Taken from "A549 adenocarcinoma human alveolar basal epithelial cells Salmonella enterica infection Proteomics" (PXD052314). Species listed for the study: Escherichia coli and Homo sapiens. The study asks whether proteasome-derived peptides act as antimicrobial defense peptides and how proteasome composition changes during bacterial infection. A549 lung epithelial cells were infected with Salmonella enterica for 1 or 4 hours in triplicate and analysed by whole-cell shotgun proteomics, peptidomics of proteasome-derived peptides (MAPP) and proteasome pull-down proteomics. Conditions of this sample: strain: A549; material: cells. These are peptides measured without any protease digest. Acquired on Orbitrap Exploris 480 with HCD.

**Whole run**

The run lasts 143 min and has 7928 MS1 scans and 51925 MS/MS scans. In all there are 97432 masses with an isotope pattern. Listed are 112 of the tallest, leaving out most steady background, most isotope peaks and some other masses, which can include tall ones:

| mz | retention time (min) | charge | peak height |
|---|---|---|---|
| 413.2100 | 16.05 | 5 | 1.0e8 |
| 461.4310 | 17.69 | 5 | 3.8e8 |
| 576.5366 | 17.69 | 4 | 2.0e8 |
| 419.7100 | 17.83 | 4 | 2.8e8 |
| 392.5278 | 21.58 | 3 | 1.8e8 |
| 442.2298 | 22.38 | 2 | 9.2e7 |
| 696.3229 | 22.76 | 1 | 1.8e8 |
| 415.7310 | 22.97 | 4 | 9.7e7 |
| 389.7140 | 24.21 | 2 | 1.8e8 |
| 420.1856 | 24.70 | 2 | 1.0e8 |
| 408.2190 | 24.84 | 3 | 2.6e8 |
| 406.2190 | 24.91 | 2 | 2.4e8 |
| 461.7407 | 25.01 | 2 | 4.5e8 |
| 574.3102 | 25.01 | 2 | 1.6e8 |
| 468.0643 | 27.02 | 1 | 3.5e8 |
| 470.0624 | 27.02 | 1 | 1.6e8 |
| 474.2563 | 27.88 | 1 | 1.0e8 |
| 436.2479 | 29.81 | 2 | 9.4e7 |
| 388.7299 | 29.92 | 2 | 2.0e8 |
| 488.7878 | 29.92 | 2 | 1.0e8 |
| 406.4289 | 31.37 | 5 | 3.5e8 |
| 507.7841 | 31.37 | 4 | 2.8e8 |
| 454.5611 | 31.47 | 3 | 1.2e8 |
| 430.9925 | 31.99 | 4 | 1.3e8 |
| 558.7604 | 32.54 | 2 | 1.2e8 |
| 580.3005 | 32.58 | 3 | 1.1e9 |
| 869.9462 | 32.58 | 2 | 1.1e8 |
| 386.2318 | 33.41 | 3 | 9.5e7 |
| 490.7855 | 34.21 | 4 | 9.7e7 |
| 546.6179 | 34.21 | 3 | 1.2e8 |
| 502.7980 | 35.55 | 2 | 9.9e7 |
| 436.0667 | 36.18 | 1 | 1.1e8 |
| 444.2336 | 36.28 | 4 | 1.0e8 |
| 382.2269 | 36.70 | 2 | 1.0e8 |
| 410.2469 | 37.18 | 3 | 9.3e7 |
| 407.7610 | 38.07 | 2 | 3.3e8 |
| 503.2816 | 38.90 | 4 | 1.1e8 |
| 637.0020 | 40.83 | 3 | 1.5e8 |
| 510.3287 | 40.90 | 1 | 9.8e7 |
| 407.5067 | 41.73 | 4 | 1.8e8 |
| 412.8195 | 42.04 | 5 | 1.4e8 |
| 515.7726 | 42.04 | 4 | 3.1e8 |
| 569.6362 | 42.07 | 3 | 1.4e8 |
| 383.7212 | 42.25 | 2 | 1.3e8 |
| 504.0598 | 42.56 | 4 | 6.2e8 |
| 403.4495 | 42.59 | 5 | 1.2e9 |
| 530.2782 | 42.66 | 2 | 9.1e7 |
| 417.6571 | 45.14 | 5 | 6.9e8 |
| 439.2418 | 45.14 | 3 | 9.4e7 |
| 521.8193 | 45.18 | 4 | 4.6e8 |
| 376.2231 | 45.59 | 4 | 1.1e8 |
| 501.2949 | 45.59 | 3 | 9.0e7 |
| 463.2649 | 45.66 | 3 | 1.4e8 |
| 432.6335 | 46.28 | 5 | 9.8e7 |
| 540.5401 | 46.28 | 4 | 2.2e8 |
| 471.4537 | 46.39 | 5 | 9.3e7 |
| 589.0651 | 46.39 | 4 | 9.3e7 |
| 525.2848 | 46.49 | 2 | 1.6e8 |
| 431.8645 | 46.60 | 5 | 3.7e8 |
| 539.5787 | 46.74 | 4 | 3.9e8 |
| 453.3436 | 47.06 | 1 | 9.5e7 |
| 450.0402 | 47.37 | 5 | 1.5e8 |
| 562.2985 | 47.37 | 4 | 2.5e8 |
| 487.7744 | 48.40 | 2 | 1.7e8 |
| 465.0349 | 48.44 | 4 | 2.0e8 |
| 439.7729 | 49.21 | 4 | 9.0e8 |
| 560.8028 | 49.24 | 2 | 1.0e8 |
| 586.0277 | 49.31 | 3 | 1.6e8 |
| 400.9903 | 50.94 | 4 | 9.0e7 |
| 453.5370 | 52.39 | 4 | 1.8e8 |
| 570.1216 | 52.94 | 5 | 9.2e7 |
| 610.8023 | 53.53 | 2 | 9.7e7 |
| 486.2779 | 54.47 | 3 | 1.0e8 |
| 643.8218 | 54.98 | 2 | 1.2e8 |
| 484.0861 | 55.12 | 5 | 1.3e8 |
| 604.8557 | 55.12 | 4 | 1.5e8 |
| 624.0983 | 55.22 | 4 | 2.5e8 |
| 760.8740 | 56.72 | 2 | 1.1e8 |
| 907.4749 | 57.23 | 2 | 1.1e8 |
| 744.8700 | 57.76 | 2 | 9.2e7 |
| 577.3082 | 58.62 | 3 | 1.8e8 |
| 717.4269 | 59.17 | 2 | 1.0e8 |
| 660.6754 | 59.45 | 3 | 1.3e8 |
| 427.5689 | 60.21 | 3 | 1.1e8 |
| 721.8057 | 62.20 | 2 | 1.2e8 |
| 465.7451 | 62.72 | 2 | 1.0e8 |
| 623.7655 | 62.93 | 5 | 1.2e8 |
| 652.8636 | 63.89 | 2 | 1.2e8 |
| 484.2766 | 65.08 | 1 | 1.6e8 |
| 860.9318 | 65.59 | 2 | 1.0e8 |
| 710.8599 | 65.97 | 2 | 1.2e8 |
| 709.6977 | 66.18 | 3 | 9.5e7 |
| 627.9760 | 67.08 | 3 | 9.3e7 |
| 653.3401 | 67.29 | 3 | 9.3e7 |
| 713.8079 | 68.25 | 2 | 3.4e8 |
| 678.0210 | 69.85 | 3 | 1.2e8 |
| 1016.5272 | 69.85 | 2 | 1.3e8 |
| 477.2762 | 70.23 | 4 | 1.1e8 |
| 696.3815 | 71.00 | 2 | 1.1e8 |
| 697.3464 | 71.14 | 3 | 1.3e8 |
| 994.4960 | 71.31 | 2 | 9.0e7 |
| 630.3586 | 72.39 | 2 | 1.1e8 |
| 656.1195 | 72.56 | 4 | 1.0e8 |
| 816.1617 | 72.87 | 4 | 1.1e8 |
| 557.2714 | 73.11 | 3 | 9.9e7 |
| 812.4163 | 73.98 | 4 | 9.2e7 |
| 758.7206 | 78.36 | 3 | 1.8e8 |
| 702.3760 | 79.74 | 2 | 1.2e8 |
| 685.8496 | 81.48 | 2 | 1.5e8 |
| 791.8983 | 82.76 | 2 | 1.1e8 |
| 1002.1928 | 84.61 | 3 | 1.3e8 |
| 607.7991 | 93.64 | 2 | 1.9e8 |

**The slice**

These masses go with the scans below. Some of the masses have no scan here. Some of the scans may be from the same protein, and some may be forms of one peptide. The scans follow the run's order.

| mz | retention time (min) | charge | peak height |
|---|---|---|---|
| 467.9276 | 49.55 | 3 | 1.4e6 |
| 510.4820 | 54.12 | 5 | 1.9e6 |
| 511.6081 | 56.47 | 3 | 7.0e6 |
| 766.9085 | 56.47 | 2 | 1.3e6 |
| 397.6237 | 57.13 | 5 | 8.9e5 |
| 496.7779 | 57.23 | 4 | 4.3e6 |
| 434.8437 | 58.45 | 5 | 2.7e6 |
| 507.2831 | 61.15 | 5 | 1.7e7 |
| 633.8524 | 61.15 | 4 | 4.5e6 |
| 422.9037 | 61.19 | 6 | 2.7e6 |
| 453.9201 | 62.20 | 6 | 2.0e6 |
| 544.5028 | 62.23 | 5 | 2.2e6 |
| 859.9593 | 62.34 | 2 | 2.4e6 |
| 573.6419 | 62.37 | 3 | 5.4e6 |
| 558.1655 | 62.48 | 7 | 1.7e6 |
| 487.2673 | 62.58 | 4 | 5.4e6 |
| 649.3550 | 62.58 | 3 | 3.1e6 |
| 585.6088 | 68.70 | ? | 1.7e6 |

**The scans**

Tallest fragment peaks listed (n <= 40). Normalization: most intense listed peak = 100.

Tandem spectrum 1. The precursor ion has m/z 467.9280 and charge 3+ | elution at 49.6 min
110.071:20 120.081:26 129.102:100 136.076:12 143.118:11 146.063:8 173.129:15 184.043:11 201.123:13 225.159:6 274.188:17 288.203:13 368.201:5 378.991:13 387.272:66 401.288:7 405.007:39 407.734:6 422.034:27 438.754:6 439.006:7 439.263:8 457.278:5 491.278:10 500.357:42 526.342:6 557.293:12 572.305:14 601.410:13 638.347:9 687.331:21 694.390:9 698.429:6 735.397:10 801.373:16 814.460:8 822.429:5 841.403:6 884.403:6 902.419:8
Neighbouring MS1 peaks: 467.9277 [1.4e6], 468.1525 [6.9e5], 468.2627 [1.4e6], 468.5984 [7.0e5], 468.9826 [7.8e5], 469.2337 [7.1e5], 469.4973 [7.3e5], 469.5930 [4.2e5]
Suggested sequence: KGLGTDDNTLIRV - 99%
Matched peaks: y(2) = 274.19; y(3) = 387.27; b(5)-H2O = 439.26; b(5) = 457.28; y(4) = 500.36; b(6) = 572.31; b(7) = 687.33; b(8) = 801.37; b(9) = 902.42

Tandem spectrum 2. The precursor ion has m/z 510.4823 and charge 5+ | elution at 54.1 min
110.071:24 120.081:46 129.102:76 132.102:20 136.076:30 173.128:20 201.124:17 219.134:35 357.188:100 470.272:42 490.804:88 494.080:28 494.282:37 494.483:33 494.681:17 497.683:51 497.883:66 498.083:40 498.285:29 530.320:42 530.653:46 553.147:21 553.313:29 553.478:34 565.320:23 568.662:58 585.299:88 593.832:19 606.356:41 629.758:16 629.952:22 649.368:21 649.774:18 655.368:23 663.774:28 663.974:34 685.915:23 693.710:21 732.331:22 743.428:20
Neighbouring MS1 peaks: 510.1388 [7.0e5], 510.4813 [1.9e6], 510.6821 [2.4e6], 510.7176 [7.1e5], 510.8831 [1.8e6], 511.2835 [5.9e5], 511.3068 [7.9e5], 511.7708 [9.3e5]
Suggested sequence: RAEIDM(+15.99)LDIRAHFKRLYGKSL - 90%
Matched peaks: H immonium = 110.07; F immonium = 120.08; y(1) = 132.10; Y immonium = 136.08; y(2)-H2O = 201.12; y(2) = 219.13; b(3) = 357.19; b(4) = 470.27; precursor-CH4SO^5 = 497.68; precursor-CH4SO^5 M+1 = 497.88; precursor-CH4SO^5 M+2 = 498.08; precursor-CH4SO^5 M+3 = 498.29; y(13)^3 = 530.32; y(13)^3 M+1 = 530.65; y(14)^3 = 568.66; b(5) = 585.30; y(15)^3 = 606.36; y(16)^3 = 655.37; y(17)^3 = 693.71; b(6) = 732.33

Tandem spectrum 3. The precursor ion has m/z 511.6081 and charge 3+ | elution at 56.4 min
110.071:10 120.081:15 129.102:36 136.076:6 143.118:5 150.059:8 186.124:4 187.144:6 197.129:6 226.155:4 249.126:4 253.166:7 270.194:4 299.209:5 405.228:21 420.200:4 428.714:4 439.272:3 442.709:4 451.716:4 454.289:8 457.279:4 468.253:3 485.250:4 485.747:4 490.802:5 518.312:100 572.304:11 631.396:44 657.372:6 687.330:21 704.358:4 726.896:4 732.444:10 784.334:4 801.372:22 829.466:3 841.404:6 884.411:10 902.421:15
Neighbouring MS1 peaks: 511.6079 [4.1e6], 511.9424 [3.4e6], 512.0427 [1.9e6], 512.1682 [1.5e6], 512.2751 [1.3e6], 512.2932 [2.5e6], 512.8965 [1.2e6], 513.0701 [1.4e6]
Compared with scan 1, the neutral mass is about 131.04 Da heavier. Recurring here: scan 1's b(5), b(6), b(7), b(8) and b(9). Shifted by that mass: scan 1's y(2) to 405.23 (y(3) here), y(3) to 518.31 (y(4) here), y(4) to 631.40 (y(5) here).
Suggested sequence: KGLGTDDNTLIRVM - 99%
Matched peaks: y(1) = 150.06; b(2) = 186.12; y(2) = 249.13; int IR = 270.19; b(3) = 299.21; y(3) = 405.23; b(9)-H2O^2 = 442.71; b(9)^2 = 451.72; b(5) = 457.28; y(4) = 518.31; b(6) = 572.30; y(5) = 631.40; b(7) = 687.33; y(6) = 732.44; b(8) = 801.37; y(7)-NH3 = 829.47; b(9)-H2O = 884.41; b(9) = 902.42

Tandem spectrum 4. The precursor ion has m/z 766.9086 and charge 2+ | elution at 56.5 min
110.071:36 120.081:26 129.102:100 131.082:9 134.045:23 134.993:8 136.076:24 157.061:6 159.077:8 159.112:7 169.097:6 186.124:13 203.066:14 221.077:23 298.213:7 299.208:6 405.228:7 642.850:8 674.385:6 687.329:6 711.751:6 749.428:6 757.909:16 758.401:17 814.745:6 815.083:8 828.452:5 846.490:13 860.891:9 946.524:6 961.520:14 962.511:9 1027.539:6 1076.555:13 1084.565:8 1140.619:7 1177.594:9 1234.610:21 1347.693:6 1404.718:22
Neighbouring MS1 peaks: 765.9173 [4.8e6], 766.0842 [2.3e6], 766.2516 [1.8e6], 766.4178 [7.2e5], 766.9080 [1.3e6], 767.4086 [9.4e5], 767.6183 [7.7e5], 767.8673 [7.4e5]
The same neutral mass as scan 3, in a different charge state and at about the same time. Recurring here: scan 3's b(2), b(3), b(7) and y(3).
Suggested sequence: KGLGTDDNTLIRVM - 99%
Matched peaks: b(2)-NH3 = 169.10; b(2) = 186.12; b(3) = 299.21; y(3) = 405.23; b(12)^2 = 642.85; b(7) = 687.33; precursor-H2O^2 = 757.91; precursor-NH3^2 = 758.40; y(7) = 846.49; y(8) = 961.52; y(9) = 1076.56; y(10) = 1177.59; y(11) = 1234.61; y(12) = 1347.69; y(13) = 1404.72

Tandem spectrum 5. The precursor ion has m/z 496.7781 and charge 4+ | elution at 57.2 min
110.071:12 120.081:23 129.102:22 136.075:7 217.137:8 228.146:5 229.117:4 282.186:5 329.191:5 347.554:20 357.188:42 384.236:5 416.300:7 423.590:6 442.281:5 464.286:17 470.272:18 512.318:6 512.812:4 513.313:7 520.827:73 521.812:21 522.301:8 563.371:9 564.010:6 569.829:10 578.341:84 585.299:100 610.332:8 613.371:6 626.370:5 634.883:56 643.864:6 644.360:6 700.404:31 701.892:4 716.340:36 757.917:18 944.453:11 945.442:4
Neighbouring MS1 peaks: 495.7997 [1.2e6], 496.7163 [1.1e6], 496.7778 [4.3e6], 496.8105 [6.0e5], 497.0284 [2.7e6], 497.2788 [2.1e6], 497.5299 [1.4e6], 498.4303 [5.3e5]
Compared with scan 2, this peptide measures about 564.29 Da lighter. Shared peaks include scan 2's b(3), b(4) and b(5).
Suggested sequence: RAEIDMLDIRAHFKRL - 99%
Matched peaks: H immonium = 110.07; F immonium = 120.08; b(2) = 228.15; int ID = 229.12; y(4)^2 = 282.19; a(3) = 329.19; y(8)^3 = 347.55; b(3) = 357.19; y(3) = 416.30; y(10)^3 = 423.59; y(7)^2 = 464.29; b(4) = 470.27; y(8)-NH3^2 = 512.32; y(8)^2 = 520.83; y(4) = 563.37; y(9)-NH3^2 = 569.83; y(9)^2 = 578.34; b(5) = 585.30; y(10)-NH3^2 = 626.37; y(10)^2 = 634.88; y(11)^2 = 700.40; b(6) = 716.34; y(12)^2 = 757.92; b(8) = 944.45

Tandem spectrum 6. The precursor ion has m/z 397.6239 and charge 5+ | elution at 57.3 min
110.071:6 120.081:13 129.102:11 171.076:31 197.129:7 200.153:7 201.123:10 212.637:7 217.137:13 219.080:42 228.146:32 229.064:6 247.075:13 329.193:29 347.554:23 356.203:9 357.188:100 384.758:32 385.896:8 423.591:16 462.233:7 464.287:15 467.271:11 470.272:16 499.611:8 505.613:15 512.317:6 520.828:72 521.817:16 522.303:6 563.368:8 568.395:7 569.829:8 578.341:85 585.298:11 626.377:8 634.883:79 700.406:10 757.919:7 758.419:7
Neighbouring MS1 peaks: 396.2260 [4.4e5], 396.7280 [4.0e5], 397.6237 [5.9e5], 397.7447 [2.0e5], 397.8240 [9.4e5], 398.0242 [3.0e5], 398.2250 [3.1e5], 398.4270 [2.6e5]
The same neutral mass as scan 5, at another charge and at about the same time. Recurring here: scan 5's y(7)^2, y(8)^2, y(8)^3, y(9)^2, y(10)^2, y(10)^3, y(11)^2 and y(12)^2.
Suggested sequence: RAEIDMLDIRAHFKRL - 99%
Matched peaks: H immonium = 110.07; F immonium = 120.08; a(2) = 200.15; int DM-CO = 219.08; b(2) = 228.15; int DM = 247.08; a(3) = 329.19; y(8)^3 = 347.55; b(3) = 357.19; y(9)^3 = 385.90; y(10)^3 = 423.59; y(7)^2 = 464.29; y(11)^3 = 467.27; b(4) = 470.27; y(12)^3 = 505.61; y(8)-NH3^2 = 512.32; y(8)^2 = 520.83; y(4) = 563.37; y(9)-NH3^2 = 569.83; y(9)^2 = 578.34; b(5) = 585.30; y(10)^2 = 634.88; y(11)^2 = 700.41; y(12)^2 = 757.92; y(12)^2 M+1 = 758.42

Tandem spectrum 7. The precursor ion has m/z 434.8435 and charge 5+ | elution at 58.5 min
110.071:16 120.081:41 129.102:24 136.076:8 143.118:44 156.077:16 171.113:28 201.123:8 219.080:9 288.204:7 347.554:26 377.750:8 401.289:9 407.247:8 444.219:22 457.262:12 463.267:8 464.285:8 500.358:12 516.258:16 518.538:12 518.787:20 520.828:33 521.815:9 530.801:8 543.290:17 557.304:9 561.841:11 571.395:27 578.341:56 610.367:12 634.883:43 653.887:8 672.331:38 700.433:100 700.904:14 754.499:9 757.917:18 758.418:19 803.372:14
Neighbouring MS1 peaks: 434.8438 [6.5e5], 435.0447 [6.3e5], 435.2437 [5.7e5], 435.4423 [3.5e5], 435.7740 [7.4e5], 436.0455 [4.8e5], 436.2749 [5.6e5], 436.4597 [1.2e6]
Against scan 5, this peptide measures about 186.10 Da heavier. Recurring here: that scan's y(7)^2, y(8)^2, y(8)^3, y(9)^2, y(10)^2 and y(12)^2. Moved by the same mass: that scan's b(3) to 543.29 (b(5) here).
Suggested sequence: VSRAEIDMLDIRAHFKRL - 90%
Matched peaks: H immonium = 110.07; F immonium = 120.08; y(2) = 288.20; y(8)^3 = 347.55; int SRAE = 444.22; y(7)^2 = 464.29; y(8)^2 = 520.83; b(5) = 543.29; y(9)^2 = 578.34; y(10)^2 = 634.88; y(12)^2 = 757.92; y(12)^2 M+1 = 758.42

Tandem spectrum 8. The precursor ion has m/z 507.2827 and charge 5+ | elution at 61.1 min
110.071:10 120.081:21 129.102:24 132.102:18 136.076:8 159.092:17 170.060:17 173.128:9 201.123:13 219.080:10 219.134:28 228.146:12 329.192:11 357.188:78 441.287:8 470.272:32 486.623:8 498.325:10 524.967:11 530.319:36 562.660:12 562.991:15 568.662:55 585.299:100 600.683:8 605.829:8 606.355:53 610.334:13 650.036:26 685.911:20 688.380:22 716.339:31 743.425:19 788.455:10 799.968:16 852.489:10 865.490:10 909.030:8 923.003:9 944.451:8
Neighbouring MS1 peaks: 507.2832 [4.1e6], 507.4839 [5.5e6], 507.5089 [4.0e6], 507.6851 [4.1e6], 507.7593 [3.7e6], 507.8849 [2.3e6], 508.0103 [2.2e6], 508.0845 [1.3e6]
Compared with scan 2, the neutral mass is about 16.00 Da lighter. Recurring here: scan 2's b(3), b(4), b(5), y(1), y(2), y(13)^3, y(14)^3 and y(15)^3. Moved by the same mass, divided by the ion's charge: that scan's b(6) to 716.34, y(16)^3 to 650.04, y(17)^3 to 688.38.
Suggested sequence: RAEIDMLDIRAHFKRLYGKSL - 90%
Matched peaks: H immonium = 110.07; F immonium = 120.08; y(1) = 132.10; Y immonium = 136.08; y(2)-H2O = 201.12; y(2) = 219.13; b(2) = 228.15; a(3) = 329.19; b(3) = 357.19; b(4) = 470.27; y(13)^3 = 530.32; y(14)^3 = 568.66; b(5) = 585.30; y(15)^3 = 606.36; y(16)^3 = 650.04; y(17)^3 = 688.38; b(6) = 716.34; y(14)^2 = 852.49; y(15)^2 = 909.03; b(8) = 944.45

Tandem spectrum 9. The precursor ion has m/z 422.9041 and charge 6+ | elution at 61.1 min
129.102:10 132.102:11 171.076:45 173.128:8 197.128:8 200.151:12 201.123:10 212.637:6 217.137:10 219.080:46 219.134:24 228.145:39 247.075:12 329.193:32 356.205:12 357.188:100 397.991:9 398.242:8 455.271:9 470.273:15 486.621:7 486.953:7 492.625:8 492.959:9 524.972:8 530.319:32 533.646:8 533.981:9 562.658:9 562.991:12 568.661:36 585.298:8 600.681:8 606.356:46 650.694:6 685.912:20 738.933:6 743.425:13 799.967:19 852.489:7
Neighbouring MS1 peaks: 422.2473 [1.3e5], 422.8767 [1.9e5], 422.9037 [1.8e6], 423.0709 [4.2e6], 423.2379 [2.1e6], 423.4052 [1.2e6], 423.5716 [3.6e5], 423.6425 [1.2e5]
The same neutral mass as scan 8, at another charge and at about the same time. Recurring here: that scan's b(4), b(5), y(1), y(2), y(13)^3, y(14)^2, y(14)^3 and y(15)^3.
Suggested sequence: RAEIDMLDIRAHFKRLYGKSL - 99%
Matched peaks: y(1) = 132.10; a(2) = 200.15; y(2)-H2O = 201.12; int DM-CO = 219.08; y(2) = 219.13; b(2) = 228.15; int DM = 247.08; a(3) = 329.19; b(3) = 357.19; b(4) = 470.27; y(12)^3 = 492.63; y(12)^3 M+1 = 492.96; y(13)^3 = 530.32; y(14)^3 = 568.66; b(5) = 585.30; y(15)^3 = 606.36; y(14)^2 = 852.49

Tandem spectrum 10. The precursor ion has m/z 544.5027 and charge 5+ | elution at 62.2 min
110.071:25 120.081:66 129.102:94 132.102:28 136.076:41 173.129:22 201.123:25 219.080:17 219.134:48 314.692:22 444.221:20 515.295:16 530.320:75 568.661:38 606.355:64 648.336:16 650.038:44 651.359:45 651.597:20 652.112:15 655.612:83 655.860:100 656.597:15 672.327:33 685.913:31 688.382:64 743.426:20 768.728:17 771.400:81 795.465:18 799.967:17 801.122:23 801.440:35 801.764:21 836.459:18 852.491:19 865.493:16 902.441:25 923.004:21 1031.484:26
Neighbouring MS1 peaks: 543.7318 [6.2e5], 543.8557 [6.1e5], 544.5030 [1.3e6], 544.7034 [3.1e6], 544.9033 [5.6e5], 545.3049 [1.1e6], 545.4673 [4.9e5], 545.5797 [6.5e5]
Relative to scan 9, this peptide measures about 186.10 Da heavier. Recurring here: that scan's y(1), y(2), y(13)^3, y(14)^2, y(14)^3 and y(15)^3. Shifted by that mass: scan 9's b(5) to 771.40 (b(7) here).
Suggested sequence: VSRAEIDMLDIRAHFKRLYGKSL - 90%
Matched peaks: H immonium = 110.07; F immonium = 120.08; y(1) = 132.10; Y immonium = 136.08; y(2)-H2O = 201.12; y(2) = 219.13; int SRAE = 444.22; y(13)^3 = 530.32; y(14)^3 = 568.66; y(15)^3 = 606.36; y(16)^3 = 650.04; y(17)^3 = 688.38; b(7) = 771.40; y(14)^2 = 852.49; b(8) = 902.44

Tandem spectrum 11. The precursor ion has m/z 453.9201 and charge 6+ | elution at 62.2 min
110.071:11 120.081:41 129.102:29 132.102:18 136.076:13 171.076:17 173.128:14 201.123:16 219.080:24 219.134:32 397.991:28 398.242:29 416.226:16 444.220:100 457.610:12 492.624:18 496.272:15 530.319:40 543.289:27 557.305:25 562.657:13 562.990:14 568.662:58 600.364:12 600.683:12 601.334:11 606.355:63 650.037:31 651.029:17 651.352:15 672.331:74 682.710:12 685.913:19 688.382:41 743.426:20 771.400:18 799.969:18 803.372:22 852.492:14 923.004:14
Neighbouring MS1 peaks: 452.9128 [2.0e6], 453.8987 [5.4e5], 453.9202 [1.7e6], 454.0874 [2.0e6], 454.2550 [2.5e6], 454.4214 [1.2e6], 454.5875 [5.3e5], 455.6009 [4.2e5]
Same neutral mass as scan 10, in a different charge state and at about the same time. Shared peaks include scan 10's y(1), y(2), y(13)^3, y(14)^2, y(14)^3, y(15)^3, y(16)^3 and y(17)^3.
Suggested sequence: VSRAEIDMLDIRAHFKRLYGKSL - 90%
Matched peaks: H immonium = 110.07; F immonium = 120.08; y(1) = 132.10; Y immonium = 136.08; y(2)-H2O = 201.12; y(2) = 219.13; int SRAE = 444.22; y(12)^3 = 492.62; y(13)^3 = 530.32; b(5) = 543.29; y(14)^3 = 568.66; y(15)^3 = 606.36; y(16)^3 = 650.04; y(17)^3 = 688.38; b(7) = 771.40; y(14)^2 = 852.49

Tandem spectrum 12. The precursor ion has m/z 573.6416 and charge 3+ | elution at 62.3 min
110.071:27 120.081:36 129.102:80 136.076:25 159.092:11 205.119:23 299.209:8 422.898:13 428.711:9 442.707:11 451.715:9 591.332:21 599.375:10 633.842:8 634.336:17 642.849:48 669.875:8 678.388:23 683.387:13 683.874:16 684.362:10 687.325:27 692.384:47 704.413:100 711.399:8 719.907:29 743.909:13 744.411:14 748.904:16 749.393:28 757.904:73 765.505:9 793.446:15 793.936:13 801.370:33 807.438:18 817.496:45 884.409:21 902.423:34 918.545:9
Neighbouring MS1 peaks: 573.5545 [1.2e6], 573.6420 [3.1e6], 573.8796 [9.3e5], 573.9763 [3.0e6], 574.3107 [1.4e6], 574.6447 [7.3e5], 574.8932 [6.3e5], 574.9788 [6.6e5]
Compared with scan 4, this peptide measures about 186.10 Da heavier. The peaks in common include scan 4's b(3), b(7) and b(12)^2. Shifted by that mass: that scan's y(3) to 591.33 (y(5) here).
Suggested sequence: KGLGTDDNTLIRVMVS - 99%
Matched peaks: y(2) = 205.12; b(3) = 299.21; b(9)-H2O^2 = 442.71; b(9)^2 = 451.72; y(5) = 591.33; b(12)-H2O^2 = 633.84; b(12)-NH3^2 = 634.34; b(12)^2 = 642.85; b(13)-NH3^2 = 683.87; b(7) = 687.33; b(13)^2 = 692.38; y(6) = 704.41; b(14)-H2O^2 = 748.90; b(14)-NH3^2 = 749.39; b(14)^2 = 757.90; b(8) = 801.37; b(15)^2 = 807.44; y(7) = 817.50; b(9)-H2O = 884.41; b(9) = 902.42; y(8) = 918.55

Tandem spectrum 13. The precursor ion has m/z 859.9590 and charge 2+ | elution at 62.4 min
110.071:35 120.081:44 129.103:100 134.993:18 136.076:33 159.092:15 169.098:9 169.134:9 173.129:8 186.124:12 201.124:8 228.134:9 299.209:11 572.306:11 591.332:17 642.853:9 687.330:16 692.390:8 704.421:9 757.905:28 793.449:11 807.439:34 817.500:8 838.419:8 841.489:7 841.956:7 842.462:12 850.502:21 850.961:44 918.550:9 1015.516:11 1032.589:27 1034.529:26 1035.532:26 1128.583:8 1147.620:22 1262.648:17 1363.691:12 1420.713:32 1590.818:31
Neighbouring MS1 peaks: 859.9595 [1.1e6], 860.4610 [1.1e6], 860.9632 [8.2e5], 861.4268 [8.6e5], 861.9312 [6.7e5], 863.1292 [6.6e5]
The same neutral mass as scan 12, at another charge and at about the same time. Shared peaks include that scan's b(12)^2, b(13)^2, b(14)^2, b(15)^2, y(5), y(6), y(7) and y(8).
Suggested sequence: KGLGTDDNTLIRVMVS - 99%
Matched peaks: b(2)-NH3 = 169.10; b(2) = 186.12; int GLG = 228.13; b(3) = 299.21; b(6) = 572.31; y(5) = 591.33; b(12)^2 = 642.85; b(7) = 687.33; b(13)^2 = 692.39; y(6) = 704.42; b(14)^2 = 757.91; b(15)^2 = 807.44; y(7) = 817.50; precursor-H2O^2 = 850.96; y(8) = 918.55; b(10) = 1015.52; y(9) = 1032.59; b(11) = 1128.58; y(10) = 1147.62; y(11) = 1262.65; y(12) = 1363.69; y(13) = 1420.71; y(15) = 1590.82

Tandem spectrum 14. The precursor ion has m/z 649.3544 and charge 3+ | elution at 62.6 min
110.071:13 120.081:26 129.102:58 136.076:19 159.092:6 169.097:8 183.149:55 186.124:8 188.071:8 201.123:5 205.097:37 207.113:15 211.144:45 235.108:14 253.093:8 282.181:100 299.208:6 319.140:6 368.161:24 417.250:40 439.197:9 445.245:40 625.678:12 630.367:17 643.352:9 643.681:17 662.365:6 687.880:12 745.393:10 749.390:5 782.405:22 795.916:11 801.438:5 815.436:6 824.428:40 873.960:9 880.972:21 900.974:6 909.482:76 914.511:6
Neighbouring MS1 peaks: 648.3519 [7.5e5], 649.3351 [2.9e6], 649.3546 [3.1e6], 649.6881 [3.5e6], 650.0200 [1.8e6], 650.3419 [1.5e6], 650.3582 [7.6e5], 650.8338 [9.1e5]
Relative to scan 3, the neutral mass is about 413.24 Da heavier. The peaks in common include that scan's b(2) and b(3). Shifted by that mass: scan 3's y(2) to 662.37 (y(6) here).
Suggested sequence: KGLGTDDNTLIRVMVSRA - 90%
Matched peaks: b(2)-NH3 = 169.10; b(2) = 186.12; b(3)-NH3 = 282.18; b(3) = 299.21; y(11)^2 = 630.37; precursor-H2O^3 = 643.35; precursor-NH3^3 = 643.68; y(6) = 662.37; y(12)^2 = 687.88; y(13)^2 = 745.39; b(14)-NH3^2 = 749.39; y(14)^2 = 795.92; y(7)-NH3 = 801.44; y(15)^2 = 824.43; y(16)^2 = 880.97; y(17)-NH3^2 = 900.97; y(17)^2 = 909.48

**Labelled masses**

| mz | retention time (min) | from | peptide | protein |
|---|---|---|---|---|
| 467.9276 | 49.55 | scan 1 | KGLGTDDNTLIRV | ANXA4 |
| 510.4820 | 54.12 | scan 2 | RAEIDM(+15.99)LDIRAHFKRLYGKSL | ANXA4 |
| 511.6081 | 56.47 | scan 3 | KGLGTDDNTLIRVM | ANXA4 |
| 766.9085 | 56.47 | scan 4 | KGLGTDDNTLIRVM | ANXA4 |
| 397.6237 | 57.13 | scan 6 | RAEIDMLDIRAHFKRL | ANXA4 |
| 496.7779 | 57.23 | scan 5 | RAEIDMLDIRAHFKRL | ANXA4 |
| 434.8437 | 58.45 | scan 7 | VSRAEIDMLDIRAHFKRL | ANXA4 |
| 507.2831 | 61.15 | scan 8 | RAEIDMLDIRAHFKRLYGKSL | ANXA4 |
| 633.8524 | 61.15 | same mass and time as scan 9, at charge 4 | RAEIDMLDIRAHFKRLYGKSL | ANXA4 |
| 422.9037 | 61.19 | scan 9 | RAEIDMLDIRAHFKRLYGKSL | ANXA4 |
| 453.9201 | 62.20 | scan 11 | VSRAEIDMLDIRAHFKRLYGKSL | ANXA4 |
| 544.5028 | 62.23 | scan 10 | VSRAEIDMLDIRAHFKRLYGKSL | ANXA4 |
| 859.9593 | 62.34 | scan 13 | KGLGTDDNTLIRVMVS | ANXA4 |
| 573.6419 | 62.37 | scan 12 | KGLGTDDNTLIRVMVS | ANXA4 |
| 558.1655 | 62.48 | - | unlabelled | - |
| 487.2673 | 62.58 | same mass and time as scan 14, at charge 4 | KGLGTDDNTLIRVMVSRA | ANXA4 |
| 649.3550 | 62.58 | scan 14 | KGLGTDDNTLIRVMVSRA | ANXA4 |
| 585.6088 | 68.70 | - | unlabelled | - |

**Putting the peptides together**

- Scans 1, 2, 3, 4, 5, 6, 7, 8, 9, 10, 11, 12, 13 and 14: 8 peptides of Annexin A4 (ANXA4, P09525). These scans cover residues 259-295 of its 319 residues.